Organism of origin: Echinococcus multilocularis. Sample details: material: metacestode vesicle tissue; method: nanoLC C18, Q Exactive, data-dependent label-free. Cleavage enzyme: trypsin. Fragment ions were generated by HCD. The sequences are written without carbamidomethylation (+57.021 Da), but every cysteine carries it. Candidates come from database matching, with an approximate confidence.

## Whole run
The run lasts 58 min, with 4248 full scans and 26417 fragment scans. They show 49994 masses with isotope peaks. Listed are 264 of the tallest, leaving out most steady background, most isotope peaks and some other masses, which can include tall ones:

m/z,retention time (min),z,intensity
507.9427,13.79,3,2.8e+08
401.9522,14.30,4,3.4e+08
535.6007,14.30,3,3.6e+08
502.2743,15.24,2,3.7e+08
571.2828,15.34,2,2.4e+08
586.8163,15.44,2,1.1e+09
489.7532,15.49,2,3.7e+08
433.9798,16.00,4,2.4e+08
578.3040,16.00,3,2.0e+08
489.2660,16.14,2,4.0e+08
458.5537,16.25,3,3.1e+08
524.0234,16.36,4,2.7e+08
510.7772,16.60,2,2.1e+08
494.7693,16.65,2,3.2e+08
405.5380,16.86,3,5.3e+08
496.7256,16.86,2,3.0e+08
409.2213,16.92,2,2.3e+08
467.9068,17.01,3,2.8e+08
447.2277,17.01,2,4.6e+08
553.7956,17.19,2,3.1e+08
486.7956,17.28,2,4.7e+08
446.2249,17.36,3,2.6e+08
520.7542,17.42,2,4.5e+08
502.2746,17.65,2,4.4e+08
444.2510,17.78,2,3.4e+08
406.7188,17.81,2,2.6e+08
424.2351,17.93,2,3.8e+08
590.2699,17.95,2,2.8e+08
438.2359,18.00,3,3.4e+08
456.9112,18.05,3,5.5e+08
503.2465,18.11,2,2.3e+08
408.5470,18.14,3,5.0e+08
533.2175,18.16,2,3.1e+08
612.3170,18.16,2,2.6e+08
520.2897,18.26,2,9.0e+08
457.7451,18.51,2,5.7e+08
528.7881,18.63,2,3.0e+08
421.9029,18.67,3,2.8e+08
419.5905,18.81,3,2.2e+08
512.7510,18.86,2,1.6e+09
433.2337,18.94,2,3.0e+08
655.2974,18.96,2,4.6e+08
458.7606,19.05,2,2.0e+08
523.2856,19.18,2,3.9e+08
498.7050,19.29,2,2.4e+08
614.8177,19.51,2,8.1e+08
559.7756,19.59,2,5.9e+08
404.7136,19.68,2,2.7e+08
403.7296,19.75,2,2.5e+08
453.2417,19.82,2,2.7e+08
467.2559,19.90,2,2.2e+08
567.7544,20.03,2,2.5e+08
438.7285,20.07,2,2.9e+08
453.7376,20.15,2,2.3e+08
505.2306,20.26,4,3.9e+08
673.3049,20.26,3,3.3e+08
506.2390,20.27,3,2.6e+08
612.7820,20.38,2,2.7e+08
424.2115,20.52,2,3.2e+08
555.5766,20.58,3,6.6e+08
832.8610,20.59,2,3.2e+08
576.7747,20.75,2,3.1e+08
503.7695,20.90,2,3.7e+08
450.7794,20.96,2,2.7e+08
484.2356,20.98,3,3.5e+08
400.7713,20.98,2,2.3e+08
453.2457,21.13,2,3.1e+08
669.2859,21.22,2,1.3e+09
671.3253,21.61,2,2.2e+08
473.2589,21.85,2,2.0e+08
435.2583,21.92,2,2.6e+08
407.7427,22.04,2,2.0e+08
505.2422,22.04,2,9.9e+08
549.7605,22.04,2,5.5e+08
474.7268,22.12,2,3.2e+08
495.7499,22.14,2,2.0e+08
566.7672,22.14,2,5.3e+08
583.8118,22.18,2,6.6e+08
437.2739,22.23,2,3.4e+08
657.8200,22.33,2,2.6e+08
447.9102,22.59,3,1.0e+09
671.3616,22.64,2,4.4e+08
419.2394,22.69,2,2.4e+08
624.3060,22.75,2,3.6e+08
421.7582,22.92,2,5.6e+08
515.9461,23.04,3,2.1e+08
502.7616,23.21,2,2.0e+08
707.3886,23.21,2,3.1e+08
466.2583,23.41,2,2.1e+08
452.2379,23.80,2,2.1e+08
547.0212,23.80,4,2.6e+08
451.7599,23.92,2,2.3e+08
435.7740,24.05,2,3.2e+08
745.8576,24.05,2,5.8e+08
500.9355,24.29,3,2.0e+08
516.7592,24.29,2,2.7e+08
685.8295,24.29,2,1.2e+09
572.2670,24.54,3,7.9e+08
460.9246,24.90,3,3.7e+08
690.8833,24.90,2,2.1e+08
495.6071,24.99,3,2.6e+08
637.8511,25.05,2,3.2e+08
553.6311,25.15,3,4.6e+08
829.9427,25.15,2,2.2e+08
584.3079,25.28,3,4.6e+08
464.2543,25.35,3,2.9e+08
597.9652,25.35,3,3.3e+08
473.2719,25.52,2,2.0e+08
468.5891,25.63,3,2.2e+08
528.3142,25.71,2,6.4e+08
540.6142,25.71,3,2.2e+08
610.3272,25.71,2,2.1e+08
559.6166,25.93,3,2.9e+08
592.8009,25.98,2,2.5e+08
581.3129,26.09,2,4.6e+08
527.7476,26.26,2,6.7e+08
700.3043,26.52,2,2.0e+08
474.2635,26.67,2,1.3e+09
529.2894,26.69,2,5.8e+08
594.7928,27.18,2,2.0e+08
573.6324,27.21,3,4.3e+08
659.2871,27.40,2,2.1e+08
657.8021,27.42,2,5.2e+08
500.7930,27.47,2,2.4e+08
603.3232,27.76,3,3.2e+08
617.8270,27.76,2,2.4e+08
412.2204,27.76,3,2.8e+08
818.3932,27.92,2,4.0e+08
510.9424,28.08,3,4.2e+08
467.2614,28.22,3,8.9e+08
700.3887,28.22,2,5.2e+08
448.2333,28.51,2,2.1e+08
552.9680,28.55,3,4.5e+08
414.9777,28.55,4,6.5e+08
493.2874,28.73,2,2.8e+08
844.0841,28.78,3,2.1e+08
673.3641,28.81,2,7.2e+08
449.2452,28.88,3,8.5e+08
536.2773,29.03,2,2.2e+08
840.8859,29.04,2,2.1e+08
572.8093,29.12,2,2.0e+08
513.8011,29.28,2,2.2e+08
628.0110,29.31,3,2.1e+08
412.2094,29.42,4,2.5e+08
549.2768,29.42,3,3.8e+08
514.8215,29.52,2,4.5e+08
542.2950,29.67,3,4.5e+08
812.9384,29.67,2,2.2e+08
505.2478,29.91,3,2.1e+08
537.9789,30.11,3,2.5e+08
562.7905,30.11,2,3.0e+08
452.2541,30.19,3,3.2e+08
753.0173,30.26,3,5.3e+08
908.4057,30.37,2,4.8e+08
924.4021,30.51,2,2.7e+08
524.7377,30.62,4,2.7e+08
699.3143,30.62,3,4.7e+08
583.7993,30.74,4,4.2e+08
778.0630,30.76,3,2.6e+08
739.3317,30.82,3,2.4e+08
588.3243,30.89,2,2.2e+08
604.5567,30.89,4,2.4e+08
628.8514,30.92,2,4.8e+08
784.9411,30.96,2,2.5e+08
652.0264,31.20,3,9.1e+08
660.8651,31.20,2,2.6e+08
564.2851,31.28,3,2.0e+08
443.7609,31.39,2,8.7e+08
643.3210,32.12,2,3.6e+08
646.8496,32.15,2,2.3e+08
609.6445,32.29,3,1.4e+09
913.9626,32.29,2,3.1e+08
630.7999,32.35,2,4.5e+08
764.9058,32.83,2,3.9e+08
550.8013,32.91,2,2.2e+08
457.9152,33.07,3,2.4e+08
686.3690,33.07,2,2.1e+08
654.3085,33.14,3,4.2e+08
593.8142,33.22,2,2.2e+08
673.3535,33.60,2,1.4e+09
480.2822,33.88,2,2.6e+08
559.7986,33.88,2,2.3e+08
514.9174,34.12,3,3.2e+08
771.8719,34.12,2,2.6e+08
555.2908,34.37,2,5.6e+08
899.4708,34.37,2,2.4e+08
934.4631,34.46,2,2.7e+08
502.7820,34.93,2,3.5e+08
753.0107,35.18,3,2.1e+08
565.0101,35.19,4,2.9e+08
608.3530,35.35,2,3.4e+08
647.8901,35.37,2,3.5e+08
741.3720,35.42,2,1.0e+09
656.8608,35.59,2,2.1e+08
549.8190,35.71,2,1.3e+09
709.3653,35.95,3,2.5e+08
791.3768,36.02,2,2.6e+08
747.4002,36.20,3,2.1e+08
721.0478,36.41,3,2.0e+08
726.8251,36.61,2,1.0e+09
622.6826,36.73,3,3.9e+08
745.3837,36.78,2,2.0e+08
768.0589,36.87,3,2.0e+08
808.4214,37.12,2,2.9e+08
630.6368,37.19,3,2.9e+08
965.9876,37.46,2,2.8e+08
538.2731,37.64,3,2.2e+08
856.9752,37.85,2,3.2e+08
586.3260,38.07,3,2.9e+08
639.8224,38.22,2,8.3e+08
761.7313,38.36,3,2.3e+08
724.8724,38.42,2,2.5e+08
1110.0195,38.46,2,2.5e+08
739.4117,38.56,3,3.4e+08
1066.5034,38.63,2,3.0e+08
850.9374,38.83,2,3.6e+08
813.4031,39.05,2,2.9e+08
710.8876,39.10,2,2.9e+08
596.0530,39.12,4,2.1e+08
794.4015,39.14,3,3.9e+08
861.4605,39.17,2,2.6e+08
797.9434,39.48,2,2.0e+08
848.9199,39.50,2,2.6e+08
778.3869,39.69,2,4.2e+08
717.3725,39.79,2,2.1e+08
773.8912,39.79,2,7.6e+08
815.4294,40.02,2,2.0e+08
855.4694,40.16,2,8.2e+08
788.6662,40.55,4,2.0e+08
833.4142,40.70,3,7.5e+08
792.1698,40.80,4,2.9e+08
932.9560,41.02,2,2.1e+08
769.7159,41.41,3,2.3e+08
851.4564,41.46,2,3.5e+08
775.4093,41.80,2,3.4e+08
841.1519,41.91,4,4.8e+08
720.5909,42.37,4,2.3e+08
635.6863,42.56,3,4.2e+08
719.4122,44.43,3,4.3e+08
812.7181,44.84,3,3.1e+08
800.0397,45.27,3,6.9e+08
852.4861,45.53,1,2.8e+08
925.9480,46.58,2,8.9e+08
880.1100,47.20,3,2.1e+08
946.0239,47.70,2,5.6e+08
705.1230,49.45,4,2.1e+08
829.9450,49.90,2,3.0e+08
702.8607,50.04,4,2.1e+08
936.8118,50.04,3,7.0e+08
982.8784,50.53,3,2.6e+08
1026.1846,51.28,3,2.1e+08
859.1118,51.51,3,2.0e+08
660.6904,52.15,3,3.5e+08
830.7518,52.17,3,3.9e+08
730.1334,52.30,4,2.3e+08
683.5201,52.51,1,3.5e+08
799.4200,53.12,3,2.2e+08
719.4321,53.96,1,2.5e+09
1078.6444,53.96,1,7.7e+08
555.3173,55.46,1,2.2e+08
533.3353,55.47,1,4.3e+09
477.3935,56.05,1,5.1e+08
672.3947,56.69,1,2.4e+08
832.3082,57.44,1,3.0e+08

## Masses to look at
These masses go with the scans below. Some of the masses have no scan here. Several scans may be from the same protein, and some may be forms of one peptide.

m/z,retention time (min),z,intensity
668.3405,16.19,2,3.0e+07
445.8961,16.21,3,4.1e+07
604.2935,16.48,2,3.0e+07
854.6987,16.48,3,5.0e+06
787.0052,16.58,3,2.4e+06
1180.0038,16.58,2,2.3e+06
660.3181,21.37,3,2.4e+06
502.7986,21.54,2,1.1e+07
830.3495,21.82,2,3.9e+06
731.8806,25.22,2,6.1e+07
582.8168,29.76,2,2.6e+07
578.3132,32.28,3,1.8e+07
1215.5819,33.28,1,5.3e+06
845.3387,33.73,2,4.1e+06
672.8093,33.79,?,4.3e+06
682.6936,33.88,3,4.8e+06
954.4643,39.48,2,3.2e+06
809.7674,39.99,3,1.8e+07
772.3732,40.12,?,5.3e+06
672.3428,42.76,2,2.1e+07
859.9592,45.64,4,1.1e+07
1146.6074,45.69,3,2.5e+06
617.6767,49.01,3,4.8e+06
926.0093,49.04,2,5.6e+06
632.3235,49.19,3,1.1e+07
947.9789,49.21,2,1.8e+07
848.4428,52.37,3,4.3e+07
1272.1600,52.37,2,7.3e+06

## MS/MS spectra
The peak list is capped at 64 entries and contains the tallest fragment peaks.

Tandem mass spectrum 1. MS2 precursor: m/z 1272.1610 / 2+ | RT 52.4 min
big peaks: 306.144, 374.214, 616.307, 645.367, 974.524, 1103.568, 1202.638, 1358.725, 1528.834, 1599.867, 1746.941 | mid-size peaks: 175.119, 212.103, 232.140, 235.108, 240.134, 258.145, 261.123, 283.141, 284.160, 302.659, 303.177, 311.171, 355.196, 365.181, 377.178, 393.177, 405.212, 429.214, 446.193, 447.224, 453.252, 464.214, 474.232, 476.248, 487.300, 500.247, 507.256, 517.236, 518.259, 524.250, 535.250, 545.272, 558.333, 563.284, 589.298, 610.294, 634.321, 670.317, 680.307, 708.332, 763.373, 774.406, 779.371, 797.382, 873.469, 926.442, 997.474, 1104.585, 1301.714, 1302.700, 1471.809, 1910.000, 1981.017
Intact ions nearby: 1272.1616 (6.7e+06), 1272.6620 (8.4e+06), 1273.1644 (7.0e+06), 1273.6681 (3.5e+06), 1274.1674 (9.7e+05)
Top candidate: VGTAYAAYFAGLGVVETVESALAAGR [99%]
Protein: Alpha glucosidase (EmuJ_000494800, A0A068Y5X0)
Fragment matches:
y1: 175.12
y2: 232.14
int AY: 235.11
b3-H2O: 240.13
b3: 258.15
y3: 303.18
int AYA: 306.14
b4-H2O: 311.17
y4: 374.21
int GTAY: 393.18
b5-H2O: 474.23
y5: 487.30
b6-H2O: 545.27
y6: 558.33
b6: 563.28
b7-H2O: 616.31
b7: 634.32
y7: 645.37
y8: 774.41
b8-H2O: 779.37
b8: 797.38
b9-H2O: 926.44
y10: 974.52
b10-H2O: 997.47
y11: 1103.57
y12: 1202.64
y13: 1301.71
y14: 1358.73
y15: 1471.81
y16: 1528.83
y17: 1599.87
y18: 1746.94
y19: 1910.00

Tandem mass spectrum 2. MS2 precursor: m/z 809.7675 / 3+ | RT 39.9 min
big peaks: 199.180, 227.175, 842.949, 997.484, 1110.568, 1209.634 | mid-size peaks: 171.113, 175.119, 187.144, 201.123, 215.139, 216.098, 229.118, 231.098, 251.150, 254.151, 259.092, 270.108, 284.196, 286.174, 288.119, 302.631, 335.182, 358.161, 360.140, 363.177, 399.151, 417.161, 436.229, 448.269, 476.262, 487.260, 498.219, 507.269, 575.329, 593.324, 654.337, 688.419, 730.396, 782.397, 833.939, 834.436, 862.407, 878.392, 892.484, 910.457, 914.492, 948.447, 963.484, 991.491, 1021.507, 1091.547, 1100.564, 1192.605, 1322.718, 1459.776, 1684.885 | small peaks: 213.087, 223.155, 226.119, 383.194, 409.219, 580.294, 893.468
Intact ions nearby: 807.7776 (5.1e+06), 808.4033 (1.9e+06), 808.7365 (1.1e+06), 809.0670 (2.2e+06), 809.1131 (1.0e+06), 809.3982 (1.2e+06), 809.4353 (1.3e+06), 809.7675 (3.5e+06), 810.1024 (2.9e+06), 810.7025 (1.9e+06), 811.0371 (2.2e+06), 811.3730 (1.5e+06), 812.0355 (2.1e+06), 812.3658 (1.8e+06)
Top candidate: LLGTEEVPGAHLVISQQFAFNR selected as M+1 [99%]
Protein: Alpha glucosidase (EmuJ_000494800, A0A068Y5X0)
Fragment matches:
int LG: 171.11
y1: 175.12
a2: 199.18
int IS: 201.12
int TE-H2O: 213.09
int SQ: 216.10
int HL-CO: 223.16
int PGA: 226.12
b2: 227.18
int EV: 229.12
int TE: 231.10
int HL: 251.15
int VPG: 254.15
int EE: 259.09
int GTE-H2O: 270.11
b3: 284.20
int GTE: 288.12
int EEV: 358.16
int TEE: 360.14
int PGAH: 363.18
y6-NH3 2+: 383.19
int GTEE: 417.16
y3: 436.23
int PGAHL: 476.26
y4: 507.27
int PGAHLV: 575.33
y5: 654.34
y12 2+: 730.40
y6: 782.40
y15-H2O 2+: 833.94
y15-NH3 2+: 834.44
y15 2+: 842.95
y16 2+: 892.48
y7: 910.46
y8: 997.48
y20-H2O 2+: 1091.55
y20 2+: 1100.56
y9: 1110.57
y10-NH3: 1192.61
y10: 1209.63
y11: 1322.72
y12: 1459.78
y15: 1684.89

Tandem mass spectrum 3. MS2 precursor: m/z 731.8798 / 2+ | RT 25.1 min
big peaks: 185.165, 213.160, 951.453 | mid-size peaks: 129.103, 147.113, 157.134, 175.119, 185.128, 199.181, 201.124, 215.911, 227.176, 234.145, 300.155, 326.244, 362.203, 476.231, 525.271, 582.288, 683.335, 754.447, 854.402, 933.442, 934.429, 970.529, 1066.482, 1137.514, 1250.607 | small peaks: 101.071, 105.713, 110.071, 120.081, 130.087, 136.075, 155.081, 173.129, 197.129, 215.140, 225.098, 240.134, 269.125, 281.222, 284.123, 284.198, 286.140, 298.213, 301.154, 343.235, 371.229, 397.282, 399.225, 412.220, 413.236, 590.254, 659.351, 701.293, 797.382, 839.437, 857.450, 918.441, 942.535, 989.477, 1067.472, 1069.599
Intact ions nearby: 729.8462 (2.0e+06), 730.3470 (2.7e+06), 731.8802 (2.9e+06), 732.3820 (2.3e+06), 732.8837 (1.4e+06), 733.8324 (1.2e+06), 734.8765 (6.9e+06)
Top candidate: VLIADPGNTGYGASK [99%]
Protein: Alpha glucosidase (EmuJ_000494800, A0A068Y5X0)
Fragment matches:
y1-H2O: 129.10
y1-NH3: 130.09
imm. Y: 136.08
y1: 147.11
int PG: 155.08
int IA-CO: 157.13
int IA: 185.13
a2: 185.17
int LI-CO: 199.18
b2: 213.16
int LI: 227.18
y2: 234.15
int PGN: 269.13
int ADP: 284.12
int LIA: 298.21
int IAD: 300.16
b3: 326.24
y4: 362.20
b4: 397.28
int LIAD: 413.24
y10 2+: 476.23
y5: 525.27
y6: 582.29
int PGNTGY: 590.25
y7: 683.34
y8: 797.38
y9: 854.40
y10-H2O: 933.44
y10-NH3: 934.43
y10: 951.45
y11: 1066.48
y12: 1137.51
y13: 1250.61

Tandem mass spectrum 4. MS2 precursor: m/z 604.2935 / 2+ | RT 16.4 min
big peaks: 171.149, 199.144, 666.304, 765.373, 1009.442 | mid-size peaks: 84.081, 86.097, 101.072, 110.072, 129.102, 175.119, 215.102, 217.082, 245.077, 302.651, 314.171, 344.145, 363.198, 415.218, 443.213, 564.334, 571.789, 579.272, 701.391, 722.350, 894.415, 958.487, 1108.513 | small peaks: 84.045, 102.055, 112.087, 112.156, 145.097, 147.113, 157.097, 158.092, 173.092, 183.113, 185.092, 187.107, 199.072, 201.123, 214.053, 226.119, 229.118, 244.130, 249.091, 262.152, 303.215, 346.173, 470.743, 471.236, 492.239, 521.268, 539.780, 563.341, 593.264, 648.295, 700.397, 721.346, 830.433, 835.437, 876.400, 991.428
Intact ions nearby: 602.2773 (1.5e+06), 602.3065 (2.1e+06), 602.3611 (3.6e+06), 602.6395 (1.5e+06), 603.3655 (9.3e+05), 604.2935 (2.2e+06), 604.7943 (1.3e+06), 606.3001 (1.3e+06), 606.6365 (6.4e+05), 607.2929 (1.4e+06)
Top candidate: VVDEVSSETSR [99%]
Protein: Alpha glucosidase (EmuJ_000494800, A0A068Y5X0)
Fragment matches:
imm. E-H2O: 84.05
imm. E: 102.06
imm. R-NH3: 112.09
y1-NH3: 158.09
a2: 171.15
y1: 175.12
int VS: 187.11
int SE-H2O: 199.07
b2: 199.14
int EV-CO: 201.12
int VD: 215.10
int SE: 217.08
int EV: 229.12
int DE: 245.08
y2: 262.15
b3: 314.17
int VDE: 344.15
y3-NH3: 346.17
y3: 363.20
a4: 415.22
b4: 443.21
y4: 492.24
y5: 579.27
y6-H2O: 648.30
y6: 666.30
y7: 765.37
y8-H2O: 876.40
y8: 894.42
y9-H2O: 991.43
y9: 1009.44
y10: 1108.51

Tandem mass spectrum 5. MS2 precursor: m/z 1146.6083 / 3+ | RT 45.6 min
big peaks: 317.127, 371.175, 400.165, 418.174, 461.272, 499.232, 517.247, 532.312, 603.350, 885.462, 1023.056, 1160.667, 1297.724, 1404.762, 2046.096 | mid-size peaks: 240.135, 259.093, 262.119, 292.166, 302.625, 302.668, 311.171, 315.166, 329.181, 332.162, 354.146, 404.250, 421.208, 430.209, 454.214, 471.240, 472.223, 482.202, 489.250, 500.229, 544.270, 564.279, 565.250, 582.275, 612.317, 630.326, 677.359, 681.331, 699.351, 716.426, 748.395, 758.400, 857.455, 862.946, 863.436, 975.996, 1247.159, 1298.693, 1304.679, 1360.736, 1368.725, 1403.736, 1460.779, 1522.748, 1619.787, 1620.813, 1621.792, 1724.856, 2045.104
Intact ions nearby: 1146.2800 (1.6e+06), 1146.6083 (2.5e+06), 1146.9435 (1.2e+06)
Top candidate: GMQTVISLNFN[+0.9840]SVPLSHELAHPAYLIAAGSVAK selected as M+1 [75%]; alternatively GMQTVISLNFNSVPLSHELAHPAYLIAAGSVAK selected as M+2 [5%]; alternatively GMQTVISLN[+0.9840]FNSVPLSHELAHPAYLIAAGSVAK selected as M+1 [5%]
Protein: Alpha glucosidase (EmuJ_000494800, A0A068Y5X0)
Fragment matches, assuming the first:
int NF: 262.12
int QTV-H2O: 311.17
int SLN: 315.17
b3: 317.13
int QTV: 329.18
int PAY: 332.16
b4-H2O: 400.17
y4: 404.25
b4: 418.17
y5: 461.27
a5: 489.25
b5-H2O: 499.23
b5: 517.25
y6: 532.31
int PLSHE: 564.28
y7: 603.35
b6-H2O: 612.32
b6: 630.33
int PLSHEL: 677.36
b7-H2O: 699.35
y8: 716.43
y20 2+: 1023.06
y12: 1160.67
y24 2+: 1247.16
y13: 1297.72
y26 2+: 1360.74
y28 2+: 1460.78
y20: 2045.10
y20 iso1: 2046.10

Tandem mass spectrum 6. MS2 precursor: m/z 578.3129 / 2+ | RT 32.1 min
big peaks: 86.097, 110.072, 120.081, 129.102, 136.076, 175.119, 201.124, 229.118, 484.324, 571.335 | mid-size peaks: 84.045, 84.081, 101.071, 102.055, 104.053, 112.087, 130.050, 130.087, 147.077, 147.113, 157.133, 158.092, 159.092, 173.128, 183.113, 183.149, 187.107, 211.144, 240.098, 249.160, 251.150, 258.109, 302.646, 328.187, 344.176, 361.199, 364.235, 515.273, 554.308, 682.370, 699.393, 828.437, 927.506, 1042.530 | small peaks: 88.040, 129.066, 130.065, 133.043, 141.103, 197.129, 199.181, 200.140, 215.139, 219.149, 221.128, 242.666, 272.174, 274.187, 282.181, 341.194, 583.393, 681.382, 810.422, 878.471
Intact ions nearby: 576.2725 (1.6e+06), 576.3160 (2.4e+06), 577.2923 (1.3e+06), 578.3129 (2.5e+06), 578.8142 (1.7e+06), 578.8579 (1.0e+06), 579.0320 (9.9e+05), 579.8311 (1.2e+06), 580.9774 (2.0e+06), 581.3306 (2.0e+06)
Top candidate: LDVEQPIWR [99%]
Protein: Alpha glucosidase (EmuJ_000494800, A0A068Y5X0)
Fragment matches:
imm. E-H2O: 84.05
imm. L/I: 86.10
imm. D: 88.04
imm. Q: 101.07
imm. E: 102.06
imm. R-NH3: 112.09
y1-NH3: 158.09
imm. W: 159.09
y1: 175.12
int PI-CO: 183.15
a2: 201.12
int PI: 211.14
b2: 229.12
int EQ-H2O: 240.10
int EQ: 258.11
b3: 328.19
y2-NH3: 344.18
y2: 361.20
y4-NH3: 554.31
y4: 571.34
y5-NH3: 682.37
y5: 699.39
y6-H2O: 810.42
y6: 828.44
y7: 927.51
y8: 1042.53

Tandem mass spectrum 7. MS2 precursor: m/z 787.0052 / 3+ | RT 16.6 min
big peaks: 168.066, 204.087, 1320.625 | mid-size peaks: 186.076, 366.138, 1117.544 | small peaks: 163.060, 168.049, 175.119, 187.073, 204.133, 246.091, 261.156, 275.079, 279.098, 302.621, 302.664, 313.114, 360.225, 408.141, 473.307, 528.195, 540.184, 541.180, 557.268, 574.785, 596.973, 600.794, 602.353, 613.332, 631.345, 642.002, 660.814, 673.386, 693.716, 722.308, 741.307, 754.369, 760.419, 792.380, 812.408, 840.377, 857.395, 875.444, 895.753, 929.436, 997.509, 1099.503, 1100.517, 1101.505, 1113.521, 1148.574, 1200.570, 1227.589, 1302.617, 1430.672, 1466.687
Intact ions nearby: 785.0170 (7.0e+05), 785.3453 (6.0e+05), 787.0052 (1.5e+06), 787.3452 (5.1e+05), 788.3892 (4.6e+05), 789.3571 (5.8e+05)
Top candidate: AGN[+1241.4545]DSAELVGGK [90%]
Protein: Alpha glucosidase (EmuJ_000494800, A0A068Y5X0)
Fragment matches:
HexNAc-2H2O oxonium: 168.07
HexNAc-H2O oxonium: 186.08
HexNAc oxonium: 204.09
y2: 204.13
y3: 261.16
y4: 360.23
HexHexNAc oxonium: 366.14
y5: 473.31
Hex2HexNAc oxonium: 528.20
Y2+Fuc 3+: 557.27
y6: 602.35
Y1 2+: 660.81
y7: 673.39
b8-NH3: 741.31
y8: 760.42
b9-NH3: 840.38
b9: 857.40
y9: 875.44
Y0: 1117.54
Y1: 1320.63
Y1+Fuc: 1466.69

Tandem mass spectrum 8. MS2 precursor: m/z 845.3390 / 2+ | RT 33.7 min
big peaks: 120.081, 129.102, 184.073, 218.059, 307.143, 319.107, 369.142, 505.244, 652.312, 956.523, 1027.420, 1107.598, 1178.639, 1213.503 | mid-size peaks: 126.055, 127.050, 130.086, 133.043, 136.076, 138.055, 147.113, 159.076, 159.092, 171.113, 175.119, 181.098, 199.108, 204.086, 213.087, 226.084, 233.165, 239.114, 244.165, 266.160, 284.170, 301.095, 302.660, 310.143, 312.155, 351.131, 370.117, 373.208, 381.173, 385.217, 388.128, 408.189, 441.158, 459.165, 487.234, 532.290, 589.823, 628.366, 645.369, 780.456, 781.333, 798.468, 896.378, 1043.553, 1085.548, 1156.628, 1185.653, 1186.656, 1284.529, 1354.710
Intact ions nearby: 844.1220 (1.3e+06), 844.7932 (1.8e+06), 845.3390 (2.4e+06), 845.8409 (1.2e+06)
Top candidate: CGTSAWMDEFPTCK [99%]
Protein: Alpha glucosidase (EmuJ_000494800, A0A068Y5X0)
Fragment matches:
imm. F: 120.08
y1-H2O: 129.10
y1-NH3: 130.09
a1: 133.04
y1: 147.11
int GT: 159.08
imm. W: 159.09
int PT-CO: 171.11
int PT-H2O: 181.10
int PT: 199.11
b2: 218.06
b3-H2O: 301.10
y2: 307.14
b3: 319.11
b4-H2O: 388.13
y3: 408.19
b5-H2O: 459.17
y4-H2O: 487.23
y4: 505.24
y5: 652.31
y7: 896.38
y8: 1027.42
y9: 1213.50
y10: 1284.53

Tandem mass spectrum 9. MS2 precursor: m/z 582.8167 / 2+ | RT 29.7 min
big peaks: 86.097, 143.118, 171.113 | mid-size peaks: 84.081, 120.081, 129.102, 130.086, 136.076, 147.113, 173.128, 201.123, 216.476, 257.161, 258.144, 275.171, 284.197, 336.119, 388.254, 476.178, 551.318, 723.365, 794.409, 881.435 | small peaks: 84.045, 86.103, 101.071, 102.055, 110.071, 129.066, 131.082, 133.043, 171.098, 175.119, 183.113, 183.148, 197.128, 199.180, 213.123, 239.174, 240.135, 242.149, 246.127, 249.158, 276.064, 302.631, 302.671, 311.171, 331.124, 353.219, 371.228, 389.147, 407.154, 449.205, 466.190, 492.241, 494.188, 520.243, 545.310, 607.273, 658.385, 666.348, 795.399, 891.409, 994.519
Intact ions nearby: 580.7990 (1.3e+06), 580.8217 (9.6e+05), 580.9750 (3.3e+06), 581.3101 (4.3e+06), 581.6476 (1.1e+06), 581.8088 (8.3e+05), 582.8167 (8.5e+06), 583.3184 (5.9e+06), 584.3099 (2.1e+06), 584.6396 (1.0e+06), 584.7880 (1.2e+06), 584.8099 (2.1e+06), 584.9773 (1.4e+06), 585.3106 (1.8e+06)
Top candidate: GLLSAGDYIQK [99%]
Protein: Alpha glucosidase (EmuJ_000494800, A0A068Y5X0)
Fragment matches:
imm. Q-NH3: 84.05
imm. K-NH3: 84.08
imm. L/I: 86.10
imm. Q: 101.07
int AG: 129.07
y1-H2O: 129.10
y1-NH3: 130.09
imm. Y: 136.08
a2: 143.12
y1: 147.11
b2: 171.11
int LS-CO: 173.13
int LS-H2O: 183.11
int LS: 201.12
int IQ: 242.15
y2-H2O: 257.16
y2-NH3: 258.14
y2: 275.17
b3: 284.20
int SAGD: 331.12
int GDY: 336.12
b4-H2O: 353.22
b4: 371.23
y3: 388.25
int AGDY: 407.15
int GDYI: 449.21
int DYIQ: 520.24
y4: 551.32
y5: 666.35
y6: 723.37
y7: 794.41
y8: 881.44
y9: 994.52

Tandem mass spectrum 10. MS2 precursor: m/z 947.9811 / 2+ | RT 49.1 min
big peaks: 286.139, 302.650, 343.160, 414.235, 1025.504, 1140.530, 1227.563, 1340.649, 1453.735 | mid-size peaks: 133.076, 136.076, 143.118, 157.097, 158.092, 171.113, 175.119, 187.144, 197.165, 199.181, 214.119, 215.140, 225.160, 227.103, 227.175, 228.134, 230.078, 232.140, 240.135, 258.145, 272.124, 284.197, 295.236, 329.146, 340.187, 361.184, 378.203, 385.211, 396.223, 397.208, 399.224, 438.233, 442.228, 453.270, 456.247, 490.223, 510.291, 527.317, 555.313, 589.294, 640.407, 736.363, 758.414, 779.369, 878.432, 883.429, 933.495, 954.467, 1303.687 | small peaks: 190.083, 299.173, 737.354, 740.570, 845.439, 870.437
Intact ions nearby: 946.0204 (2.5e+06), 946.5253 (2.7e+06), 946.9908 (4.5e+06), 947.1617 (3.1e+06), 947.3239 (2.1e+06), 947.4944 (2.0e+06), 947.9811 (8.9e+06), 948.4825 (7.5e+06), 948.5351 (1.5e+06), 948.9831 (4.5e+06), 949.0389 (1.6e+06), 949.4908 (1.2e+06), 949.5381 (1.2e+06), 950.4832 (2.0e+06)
Top candidate: GVDGILLSDAAFFVEEGR [99%]
Protein: Alpha glucosidase (EmuJ_000494800, A0A068Y5X0)
Fragment matches:
int GI-CO: 143.12
b2: 157.10
y1-NH3: 158.09
int GI: 171.11
y1: 175.12
int IL-CO: 199.18
int IL: 227.18
y2: 232.14
b3: 272.12
int GIL: 284.20
int DGI: 286.14
b4: 329.15
y3: 361.18
int VDGI: 385.21
int DGIL: 399.22
a5: 414.24
b5: 442.23
y4: 490.22
a6: 527.32
b6: 555.31
y5: 589.29
y6: 736.36
y7: 883.43
y8: 954.47
y9: 1025.50
y10: 1140.53
y11: 1227.56
y12: 1340.65
y13: 1453.74

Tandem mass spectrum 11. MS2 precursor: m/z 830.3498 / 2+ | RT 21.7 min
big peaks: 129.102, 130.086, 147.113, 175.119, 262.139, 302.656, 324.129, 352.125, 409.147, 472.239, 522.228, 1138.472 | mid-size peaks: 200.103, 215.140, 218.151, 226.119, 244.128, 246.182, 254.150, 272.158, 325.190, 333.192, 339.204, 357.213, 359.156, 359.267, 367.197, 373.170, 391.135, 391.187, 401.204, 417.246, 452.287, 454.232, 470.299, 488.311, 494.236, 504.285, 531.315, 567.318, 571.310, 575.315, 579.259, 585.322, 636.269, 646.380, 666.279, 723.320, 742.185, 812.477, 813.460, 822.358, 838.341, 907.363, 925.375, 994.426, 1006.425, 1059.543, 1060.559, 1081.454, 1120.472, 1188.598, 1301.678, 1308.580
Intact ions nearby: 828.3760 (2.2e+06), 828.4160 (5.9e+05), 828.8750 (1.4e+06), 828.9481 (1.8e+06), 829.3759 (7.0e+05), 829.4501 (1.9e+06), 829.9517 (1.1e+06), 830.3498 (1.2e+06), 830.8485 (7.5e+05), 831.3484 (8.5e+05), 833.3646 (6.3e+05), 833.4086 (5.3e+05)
Top candidate: [+42.0106]-GDHGIGSGDSVNMEDK [99%]
Protein: Alpha glucosidase (EmuJ_000494800, A0A068Y5X0)
Fragment matches:
y1-H2O: 129.10
y1-NH3: 130.09
y1: 147.11
y2-H2O: 244.13
y2: 262.14
a3: 324.13
b3: 352.13
int GDSV: 359.16
y3-H2O: 373.17
b4-H2O: 391.14
y3: 391.19
b4: 409.15
a5: 494.24
b5: 522.23
b6: 579.26
y5: 636.27
b7: 666.28
y14 2+: 723.32
y7: 822.36
b9: 838.34
b10-H2O: 907.36
b10: 925.38
y9: 994.43
b11-H2O: 1006.43
y10: 1081.45
b12-H2O: 1120.47
b12: 1138.47
y13: 1308.58

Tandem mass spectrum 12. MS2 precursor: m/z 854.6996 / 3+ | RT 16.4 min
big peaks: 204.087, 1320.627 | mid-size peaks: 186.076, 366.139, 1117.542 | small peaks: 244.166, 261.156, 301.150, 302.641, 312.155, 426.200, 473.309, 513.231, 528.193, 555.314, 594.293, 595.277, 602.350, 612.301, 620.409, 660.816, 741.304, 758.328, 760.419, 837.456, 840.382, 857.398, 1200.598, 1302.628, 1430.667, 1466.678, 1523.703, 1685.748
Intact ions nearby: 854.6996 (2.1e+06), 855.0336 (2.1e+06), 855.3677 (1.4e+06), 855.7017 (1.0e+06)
Top candidate: AGN[+1444.5339]DSAELVGGK [90%]
Protein: Alpha glucosidase (EmuJ_000494800, A0A068Y5X0)
Fragment matches:
HexNAc-H2O oxonium: 186.08
HexNAc oxonium: 204.09
y3: 261.16
HexHexNAc oxonium: 366.14
y5: 473.31
Hex2HexNAc oxonium: 528.19
y6: 602.35
Y1 2+: 660.82
b8-NH3: 741.30
b8: 758.33
y8: 760.42
b9: 857.40
Y0: 1117.54
Y1: 1320.63
Y1+Fuc: 1466.68
Y2: 1523.70
Y3: 1685.75

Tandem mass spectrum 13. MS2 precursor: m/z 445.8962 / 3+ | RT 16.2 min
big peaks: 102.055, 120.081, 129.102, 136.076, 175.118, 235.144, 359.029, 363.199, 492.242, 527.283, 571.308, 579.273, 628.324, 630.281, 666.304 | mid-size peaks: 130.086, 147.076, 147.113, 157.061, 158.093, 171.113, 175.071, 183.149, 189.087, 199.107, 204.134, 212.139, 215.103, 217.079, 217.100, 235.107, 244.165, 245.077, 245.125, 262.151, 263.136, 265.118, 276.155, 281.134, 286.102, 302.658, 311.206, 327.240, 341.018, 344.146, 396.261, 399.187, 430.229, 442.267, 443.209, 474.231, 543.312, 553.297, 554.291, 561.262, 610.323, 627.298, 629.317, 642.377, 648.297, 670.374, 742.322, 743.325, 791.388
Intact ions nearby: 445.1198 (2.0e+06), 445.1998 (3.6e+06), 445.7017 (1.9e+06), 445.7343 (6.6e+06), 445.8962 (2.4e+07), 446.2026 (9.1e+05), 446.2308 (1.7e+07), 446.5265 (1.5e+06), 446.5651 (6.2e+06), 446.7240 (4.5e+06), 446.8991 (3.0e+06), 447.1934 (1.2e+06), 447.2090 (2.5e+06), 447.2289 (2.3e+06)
Against scan 4, this peptide measures about 128.09 Da heavier. Shared peaks include that scan's y1, y2, y3, y4, y5 and y6. Moved by the same mass: scan 4's b2 to 327.24 (b3 here), b3 to 442.27 (b4 here), b4 to 571.31 (b5 here).
Top candidate: KVVDEVSSETSR [99%]
Protein: Alpha glucosidase (EmuJ_000494800, A0A068Y5X0)
Fragment matches:
imm. E: 102.06
y1-NH3: 158.09
y1: 175.12
y2-NH3: 245.13
y2: 262.15
y5-H2O 2+: 281.13
b3: 327.24
int VDE: 344.15
y3: 363.20
b4: 442.27
y4-H2O: 474.23
y4: 492.24
a5: 543.31
b5-H2O: 553.30
y5-H2O: 561.26
b5: 571.31
y5: 579.27
y6-H2O: 648.30
y6: 666.30
b6: 670.37

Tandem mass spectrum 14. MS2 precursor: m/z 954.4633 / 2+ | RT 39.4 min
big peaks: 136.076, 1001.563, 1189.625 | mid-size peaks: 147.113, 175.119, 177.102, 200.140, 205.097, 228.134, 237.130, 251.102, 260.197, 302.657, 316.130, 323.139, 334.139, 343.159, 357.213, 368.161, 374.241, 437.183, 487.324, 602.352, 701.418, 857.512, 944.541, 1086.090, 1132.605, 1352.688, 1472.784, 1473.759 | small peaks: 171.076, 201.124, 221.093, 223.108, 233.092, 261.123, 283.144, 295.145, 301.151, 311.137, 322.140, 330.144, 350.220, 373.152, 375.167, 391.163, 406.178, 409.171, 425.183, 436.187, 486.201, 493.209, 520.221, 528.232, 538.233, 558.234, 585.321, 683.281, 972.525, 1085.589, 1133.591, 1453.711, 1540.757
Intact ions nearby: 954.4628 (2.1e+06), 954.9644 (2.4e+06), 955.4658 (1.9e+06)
Top candidate: GFYSTYGMGSGVVDLNLK [99%]
Protein: Alpha glucosidase (EmuJ_000494800, A0A068Y5X0)
Fragment matches:
imm. Y: 136.08
y1: 147.11
a2: 177.10
int LN-CO: 200.14
b2: 205.10
int YG: 221.09
int YS-CO: 223.11
int LN: 228.13
int YS-H2O: 233.09
int YS: 251.10
y2: 260.20
int FY-CO: 283.14
int GSGV: 301.15
int FY: 311.14
int TYG: 322.14
int DLN: 343.16
y3-NH3: 357.21
b3: 368.16
y3: 374.24
int STYG: 409.17
b4-H2O: 437.18
y4: 487.32
b5-H2O: 538.23
y5-NH3: 585.32
y5: 602.35
y6: 701.42
y8: 857.51
y9: 944.54
y10: 1001.56
y11: 1132.61
y12: 1189.63
y13: 1352.69
y15: 1540.76

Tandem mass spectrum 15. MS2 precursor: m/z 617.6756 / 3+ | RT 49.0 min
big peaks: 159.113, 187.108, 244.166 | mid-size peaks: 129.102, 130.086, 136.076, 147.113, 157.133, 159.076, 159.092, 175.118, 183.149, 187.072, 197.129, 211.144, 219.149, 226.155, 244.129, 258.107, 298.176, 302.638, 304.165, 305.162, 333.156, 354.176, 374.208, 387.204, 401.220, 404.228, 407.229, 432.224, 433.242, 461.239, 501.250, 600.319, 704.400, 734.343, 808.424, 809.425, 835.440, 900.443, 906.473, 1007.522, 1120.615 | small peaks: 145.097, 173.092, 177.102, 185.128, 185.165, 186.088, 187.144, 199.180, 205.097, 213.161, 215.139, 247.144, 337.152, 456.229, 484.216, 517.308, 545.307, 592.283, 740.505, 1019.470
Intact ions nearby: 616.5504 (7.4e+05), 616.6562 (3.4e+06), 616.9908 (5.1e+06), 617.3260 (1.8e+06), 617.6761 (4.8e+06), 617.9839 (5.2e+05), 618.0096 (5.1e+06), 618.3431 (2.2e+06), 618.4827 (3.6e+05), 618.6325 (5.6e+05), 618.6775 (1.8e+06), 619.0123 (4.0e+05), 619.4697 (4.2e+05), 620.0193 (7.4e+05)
Top candidate: SVGAGFVILTAMSPLYPK [99%]
Protein: Alpha glucosidase (EmuJ_000494800, A0A068Y5X0)
Fragment matches:
y1-H2O: 129.10
y1-NH3: 130.09
imm. Y: 136.08
int TA-CO: 145.10
y1: 147.11
a2: 159.11
int TA: 173.09
int GF-CO: 177.10
int PL-CO: 183.15
int VI-CO: 185.17
int GAG: 186.09
b2: 187.11
int LT-CO: 187.14
int LT-H2O: 197.13
int GF: 205.10
int PL: 211.14
int VI: 213.16
int LT: 215.14
int FV-CO: 219.15
y2-H2O: 226.16
b3: 244.13
y2: 244.17
int FV: 247.14
int SPL: 298.18
int GFV: 304.17
int GAGF: 333.16
b5-H2O: 354.18
int PLY: 374.21
y3: 407.23
int SPLY: 461.24
b6-H2O: 501.25
b7-H2O: 600.32
y6: 704.40
y7: 835.44
y8: 906.47
y9: 1007.52
y10: 1120.62

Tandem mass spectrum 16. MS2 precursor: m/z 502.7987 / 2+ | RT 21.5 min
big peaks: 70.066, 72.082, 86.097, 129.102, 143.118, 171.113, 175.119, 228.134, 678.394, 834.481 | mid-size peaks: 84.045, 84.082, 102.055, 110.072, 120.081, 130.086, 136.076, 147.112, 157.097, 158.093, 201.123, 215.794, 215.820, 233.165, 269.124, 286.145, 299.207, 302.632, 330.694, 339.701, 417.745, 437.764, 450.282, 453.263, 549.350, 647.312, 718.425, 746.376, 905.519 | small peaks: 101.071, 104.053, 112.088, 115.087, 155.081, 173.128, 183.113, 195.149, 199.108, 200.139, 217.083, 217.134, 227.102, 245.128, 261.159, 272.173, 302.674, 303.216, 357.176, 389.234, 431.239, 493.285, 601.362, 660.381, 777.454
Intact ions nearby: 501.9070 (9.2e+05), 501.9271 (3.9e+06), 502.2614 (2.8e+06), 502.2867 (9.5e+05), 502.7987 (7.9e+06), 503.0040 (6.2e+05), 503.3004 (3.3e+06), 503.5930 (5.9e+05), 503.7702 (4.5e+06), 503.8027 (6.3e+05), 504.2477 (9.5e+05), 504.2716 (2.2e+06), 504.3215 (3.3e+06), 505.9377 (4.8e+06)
Top candidate: VAGVEVFKR [99%]
Protein: Alpha glucosidase (EmuJ_000494800, A0A068Y5X0)
Fragment matches:
imm. V: 72.08
imm. E-H2O: 84.05
imm. K-NH3: 84.08
imm. E: 102.06
imm. R-NH3: 112.09
imm. F: 120.08
int GV-CO: 129.10
a2: 143.12
int GV: 157.10
y1-NH3: 158.09
b2: 171.11
y1: 175.12
a3: 200.14
b3: 228.13
y2: 303.22
y5-H2O 2+: 330.69
y5 2+: 339.70
int AGVE: 357.18
y6 2+: 389.23
y7 2+: 417.75
y3: 450.28
y8 2+: 453.26
y4: 549.35
y5-H2O: 660.38
y5: 678.39
y6: 777.45
y7: 834.48
y8: 905.52

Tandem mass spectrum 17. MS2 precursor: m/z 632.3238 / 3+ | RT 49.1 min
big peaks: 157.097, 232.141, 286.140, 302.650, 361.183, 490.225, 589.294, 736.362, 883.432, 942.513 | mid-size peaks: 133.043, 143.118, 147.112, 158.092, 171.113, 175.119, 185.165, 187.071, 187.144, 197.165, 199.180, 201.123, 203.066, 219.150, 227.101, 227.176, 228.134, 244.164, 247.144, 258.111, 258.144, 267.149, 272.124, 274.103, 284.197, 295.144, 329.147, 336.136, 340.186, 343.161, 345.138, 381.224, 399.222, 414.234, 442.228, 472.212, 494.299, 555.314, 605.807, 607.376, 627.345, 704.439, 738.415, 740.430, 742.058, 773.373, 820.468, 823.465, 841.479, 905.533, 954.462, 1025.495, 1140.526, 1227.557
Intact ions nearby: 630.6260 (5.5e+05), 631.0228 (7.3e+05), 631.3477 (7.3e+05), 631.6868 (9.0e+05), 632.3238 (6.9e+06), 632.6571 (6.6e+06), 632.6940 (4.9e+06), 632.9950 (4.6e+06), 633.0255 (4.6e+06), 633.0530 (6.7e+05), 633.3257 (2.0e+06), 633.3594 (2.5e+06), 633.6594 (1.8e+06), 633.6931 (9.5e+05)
Same neutral mass as scan 10, in a different charge state and at about the same time. The peaks in common include scan 10's y4, y5, y6, y7, y8, y9, y10 and y11.
Top candidate: GVDGILLSDAAFFVEEGR [99%]
Protein: Alpha glucosidase (EmuJ_000494800, A0A068Y5X0)
Fragment matches:
int GI-CO: 143.12
b2: 157.10
y1-NH3: 158.09
int GI: 171.11
y1: 175.12
int DA: 187.07
int IL-CO: 199.18
int LS: 201.12
int SD: 203.07
int FV-CO: 219.15
int IL: 227.18
y2: 232.14
int FV: 247.14
int DAA: 258.11
int FF-CO: 267.15
b3: 272.12
int SDA: 274.10
int GIL: 284.20
int DGI: 286.14
int FF: 295.14
b4: 329.15
int SDAA: 345.14
y3: 361.18
int DGIL: 399.22
a5: 414.23
b5: 442.23
y4-H2O: 472.21
y4: 490.23
b6: 555.31
y5: 589.29
y6: 736.36
y7: 883.43
y8: 954.46
y9: 1025.50
y10: 1140.53
y11: 1227.56

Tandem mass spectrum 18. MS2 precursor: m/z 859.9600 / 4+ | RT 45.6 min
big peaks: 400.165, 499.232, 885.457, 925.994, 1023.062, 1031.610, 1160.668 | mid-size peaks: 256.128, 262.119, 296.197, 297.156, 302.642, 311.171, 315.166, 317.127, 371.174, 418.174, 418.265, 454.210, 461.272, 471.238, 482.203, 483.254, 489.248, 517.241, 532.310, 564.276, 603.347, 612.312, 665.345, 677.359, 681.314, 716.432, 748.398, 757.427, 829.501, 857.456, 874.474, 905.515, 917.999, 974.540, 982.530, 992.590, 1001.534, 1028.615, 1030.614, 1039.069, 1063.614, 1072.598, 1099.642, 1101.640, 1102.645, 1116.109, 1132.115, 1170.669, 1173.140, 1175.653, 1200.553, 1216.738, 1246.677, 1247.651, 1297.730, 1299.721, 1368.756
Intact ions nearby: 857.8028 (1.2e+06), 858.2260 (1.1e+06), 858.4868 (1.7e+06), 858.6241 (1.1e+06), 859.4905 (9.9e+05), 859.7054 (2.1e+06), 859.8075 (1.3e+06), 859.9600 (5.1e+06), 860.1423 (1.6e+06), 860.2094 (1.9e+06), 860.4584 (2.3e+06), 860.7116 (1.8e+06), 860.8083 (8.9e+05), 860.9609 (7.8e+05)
Top candidate: GMQTVISLNFNSVPLSHELAHPAYLIAAGSVAK selected as M+1 [98%]
Protein: Alpha glucosidase (EmuJ_000494800, A0A068Y5X0)
Fragment matches:
int NF: 262.12
int SLN-H2O: 297.16
int SLN: 315.17
b3: 317.13
b4-H2O: 400.17
b4: 418.17
y5: 461.27
a5: 489.25
b5-H2O: 499.23
b5: 517.24
y6: 532.31
int PLSHE: 564.28
y7: 603.35
b6-H2O: 612.31
int PLSHEL: 677.36
y8: 716.43
y9: 829.50
y17 2+: 874.47
y18 2+: 918.00
y19 2+: 974.54
y10: 992.59
y20 2+: 1023.06
y11: 1063.61
y21 2+: 1072.60
y22 2+: 1116.11
y12: 1160.67
y23 2+: 1173.14
y24 2+: 1246.68
y13: 1297.73
y14: 1368.76

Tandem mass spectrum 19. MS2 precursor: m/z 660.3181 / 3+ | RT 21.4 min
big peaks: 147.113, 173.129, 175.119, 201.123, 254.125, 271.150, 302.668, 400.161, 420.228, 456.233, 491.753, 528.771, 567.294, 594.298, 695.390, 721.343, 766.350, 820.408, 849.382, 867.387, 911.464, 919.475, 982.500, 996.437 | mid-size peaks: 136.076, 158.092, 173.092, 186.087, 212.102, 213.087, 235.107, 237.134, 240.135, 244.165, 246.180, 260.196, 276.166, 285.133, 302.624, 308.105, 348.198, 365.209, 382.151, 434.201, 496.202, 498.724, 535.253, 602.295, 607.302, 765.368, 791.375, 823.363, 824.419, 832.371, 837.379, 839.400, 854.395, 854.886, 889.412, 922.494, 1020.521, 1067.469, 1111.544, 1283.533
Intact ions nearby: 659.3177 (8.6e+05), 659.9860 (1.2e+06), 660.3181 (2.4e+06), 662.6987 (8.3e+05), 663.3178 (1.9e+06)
Top candidate: no reliable match

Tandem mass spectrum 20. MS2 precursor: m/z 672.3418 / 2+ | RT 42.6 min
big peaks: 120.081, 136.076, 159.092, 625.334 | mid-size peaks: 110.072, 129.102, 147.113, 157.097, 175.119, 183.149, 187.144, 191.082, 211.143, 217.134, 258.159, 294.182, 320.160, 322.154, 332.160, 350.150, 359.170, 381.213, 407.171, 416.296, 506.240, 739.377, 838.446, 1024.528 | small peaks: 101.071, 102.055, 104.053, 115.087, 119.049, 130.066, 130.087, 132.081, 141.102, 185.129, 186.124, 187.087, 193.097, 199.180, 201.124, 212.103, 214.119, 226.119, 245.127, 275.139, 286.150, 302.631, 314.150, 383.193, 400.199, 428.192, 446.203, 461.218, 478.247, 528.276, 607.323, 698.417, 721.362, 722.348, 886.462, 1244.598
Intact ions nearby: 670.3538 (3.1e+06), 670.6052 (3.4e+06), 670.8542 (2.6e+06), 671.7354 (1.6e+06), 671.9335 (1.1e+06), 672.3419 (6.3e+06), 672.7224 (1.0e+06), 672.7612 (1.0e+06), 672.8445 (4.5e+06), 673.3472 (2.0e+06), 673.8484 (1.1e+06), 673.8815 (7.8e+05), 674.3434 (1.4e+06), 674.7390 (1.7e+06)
Top candidate: VGYWVNPFSFK [99%]
Protein: Alpha glucosidase (EmuJ_000494800, A0A068Y5X0)
Fragment matches:
imm. F: 120.08
a2: 129.10
y1-NH3: 130.09
imm. Y: 136.08
y1: 147.11
b2: 157.10
imm. W: 159.09
int VN-CO: 186.12
int NP: 212.10
int VN: 214.12
int PF-CO: 217.13
int PF: 245.13
y2: 294.18
int PFS-H2O: 314.15
b3: 320.16
int YW-CO: 322.15
int PFS: 332.16
int YW: 350.15
int NPF: 359.17
y3: 381.21
int WVN: 400.20
int GYW: 407.17
int NPFS: 446.20
a4: 478.25
b4: 506.24
y4: 528.28
y5-H2O: 607.32
y5: 625.33
y6-H2O: 721.36
y6-NH3: 722.35
y6: 739.38
y7: 838.45
y8: 1024.53
y10: 1244.60

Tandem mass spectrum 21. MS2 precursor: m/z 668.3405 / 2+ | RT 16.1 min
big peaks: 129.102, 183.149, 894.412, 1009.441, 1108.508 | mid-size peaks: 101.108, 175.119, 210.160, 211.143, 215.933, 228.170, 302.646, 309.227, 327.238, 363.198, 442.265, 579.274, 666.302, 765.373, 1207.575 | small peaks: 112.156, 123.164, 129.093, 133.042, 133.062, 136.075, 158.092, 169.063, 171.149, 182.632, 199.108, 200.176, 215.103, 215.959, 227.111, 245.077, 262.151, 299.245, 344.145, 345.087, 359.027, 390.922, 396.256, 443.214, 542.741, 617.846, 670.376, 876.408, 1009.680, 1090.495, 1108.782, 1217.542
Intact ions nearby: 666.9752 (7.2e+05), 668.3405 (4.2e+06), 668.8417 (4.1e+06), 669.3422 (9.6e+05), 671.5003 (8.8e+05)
The same neutral mass as scan 13, in a different charge state and at about the same time. Recurring here: that scan's b3, b4, b6, y1, y2, y3, y5 and y6.
Top candidate: KVVDEVSSETSR [99%]
Protein: Alpha glucosidase (EmuJ_000494800, A0A068Y5X0)
Fragment matches:
a1: 101.11
y1-NH3: 158.09
y1: 175.12
a2: 200.18
b2-H2O: 210.16
b2-NH3: 211.14
int VD: 215.10
b2: 228.17
int DE: 245.08
y2: 262.15
a3: 299.25
b3-H2O: 309.23
b3: 327.24
int VDE: 344.15
y3: 363.20
b4: 442.27
int VVDE: 443.21
y5: 579.27
y6: 666.30
b6: 670.38
y7: 765.37
y8-H2O: 876.41
y8: 894.41
y9: 1009.44
y10-H2O: 1090.50
y10: 1108.51
y11: 1207.58

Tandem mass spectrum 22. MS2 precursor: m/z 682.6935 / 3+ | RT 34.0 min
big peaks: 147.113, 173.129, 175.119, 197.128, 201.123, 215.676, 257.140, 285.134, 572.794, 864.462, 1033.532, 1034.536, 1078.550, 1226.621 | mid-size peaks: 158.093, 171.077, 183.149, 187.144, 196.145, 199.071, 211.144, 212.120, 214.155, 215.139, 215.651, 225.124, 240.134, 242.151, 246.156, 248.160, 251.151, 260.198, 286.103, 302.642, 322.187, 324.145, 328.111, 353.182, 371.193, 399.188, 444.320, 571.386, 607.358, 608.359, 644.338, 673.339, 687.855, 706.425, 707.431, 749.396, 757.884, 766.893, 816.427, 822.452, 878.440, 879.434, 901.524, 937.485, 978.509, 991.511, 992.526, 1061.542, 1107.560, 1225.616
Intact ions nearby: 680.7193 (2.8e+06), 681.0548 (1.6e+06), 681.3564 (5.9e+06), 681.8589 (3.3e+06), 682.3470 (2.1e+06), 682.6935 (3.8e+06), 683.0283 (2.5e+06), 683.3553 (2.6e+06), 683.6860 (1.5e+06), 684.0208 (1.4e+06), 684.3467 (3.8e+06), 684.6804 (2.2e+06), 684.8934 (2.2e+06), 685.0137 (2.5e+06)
Top candidate: QIEPTEKLEDEYPLLTK [90%]
Protein: Alpha glucosidase (EmuJ_000494800, A0A068Y5X0)
Fragment matches:
y1: 147.11
a2: 214.16
b2-NH3: 225.12
b2: 242.15
y2: 248.16
b3-H2O: 353.18
b3: 371.19
y5: 571.39
y8: 978.51
y9: 1107.56

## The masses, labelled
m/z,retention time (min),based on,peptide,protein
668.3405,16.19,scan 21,KVVDEVSSETSR,Alpha glucosidase (A0A068Y5X0)
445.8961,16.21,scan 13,KVVDEVSSETSR,Alpha glucosidase (A0A068Y5X0)
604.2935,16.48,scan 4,VVDEVSSETSR,Alpha glucosidase (A0A068Y5X0)
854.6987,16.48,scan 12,AGN[+1444.5339]DSAELVGGK,Alpha glucosidase (A0A068Y5X0)
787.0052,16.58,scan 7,AGN[+1241.4545]DSAELVGGK,Alpha glucosidase (A0A068Y5X0)
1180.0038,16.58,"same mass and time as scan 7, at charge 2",AGN[+1241.4545]DSAELVGGK,Alpha glucosidase (A0A068Y5X0)
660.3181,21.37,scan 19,not assigned,-
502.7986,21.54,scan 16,VAGVEVFKR,Alpha glucosidase (A0A068Y5X0)
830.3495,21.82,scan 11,[+42.0106]-GDHGIGSGDSVNMEDK,Alpha glucosidase (A0A068Y5X0)
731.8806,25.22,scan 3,VLIADPGNTGYGASK,Alpha glucosidase (A0A068Y5X0)
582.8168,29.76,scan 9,GLLSAGDYIQK,Alpha glucosidase (A0A068Y5X0)
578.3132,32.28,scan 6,LDVEQPIWR,Alpha glucosidase (A0A068Y5X0)
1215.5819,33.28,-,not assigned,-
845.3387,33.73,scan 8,CGTSAWMDEFPTCK,Alpha glucosidase (A0A068Y5X0)
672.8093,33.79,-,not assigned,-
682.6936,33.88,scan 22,QIEPTEKLEDEYPLLTK,Alpha glucosidase (A0A068Y5X0)
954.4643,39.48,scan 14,GFYSTYGMGSGVVDLNLK,Alpha glucosidase (A0A068Y5X0)
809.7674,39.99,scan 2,LLGTEEVPGAHLVISQQFAFNR selected as M+1,Alpha glucosidase (A0A068Y5X0)
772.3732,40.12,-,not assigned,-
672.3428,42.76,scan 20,VGYWVNPFSFK,Alpha glucosidase (A0A068Y5X0)
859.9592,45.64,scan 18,GMQTVISLNFNSVPLSHELAHPAYLIAAGSVAK selected as M+1,Alpha glucosidase (A0A068Y5X0)
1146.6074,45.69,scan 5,GMQTVISLNFN[+0.9840]SVPLSHELAHPAYLIAAGSVAK selected as M+1 (uncertain),Alpha glucosidase (A0A068Y5X0)
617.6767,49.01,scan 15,SVGAGFVILTAMSPLYPK,Alpha glucosidase (A0A068Y5X0)
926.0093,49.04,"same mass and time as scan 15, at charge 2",SVGAGFVILTAMSPLYPK,Alpha glucosidase (A0A068Y5X0)
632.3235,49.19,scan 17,GVDGILLSDAAFFVEEGR,Alpha glucosidase (A0A068Y5X0)
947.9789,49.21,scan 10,GVDGILLSDAAFFVEEGR,Alpha glucosidase (A0A068Y5X0)
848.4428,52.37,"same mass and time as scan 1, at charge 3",VGTAYAAYFAGLGVVETVESALAAGR,Alpha glucosidase (A0A068Y5X0)
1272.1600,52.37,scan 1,VGTAYAAYFAGLGVVETVESALAAGR,Alpha glucosidase (A0A068Y5X0)

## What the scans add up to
- Scans 1, 2, 3, 4, 5, 6, 7, 8, 9, 10, 11, 12, 13, 14, 15, 16, 17, 18, 20, 21 and 22: 17 peptides of Alpha glucosidase (EmuJ_000494800, A0A068Y5X0). These scans cover residues 41-56, 62-78, 84-92, 136-146, 158-186, 220-252, 256-285, 304-335, 350-361, 364-378, 385-406, 513-538 and 573-581 of its 709 residues.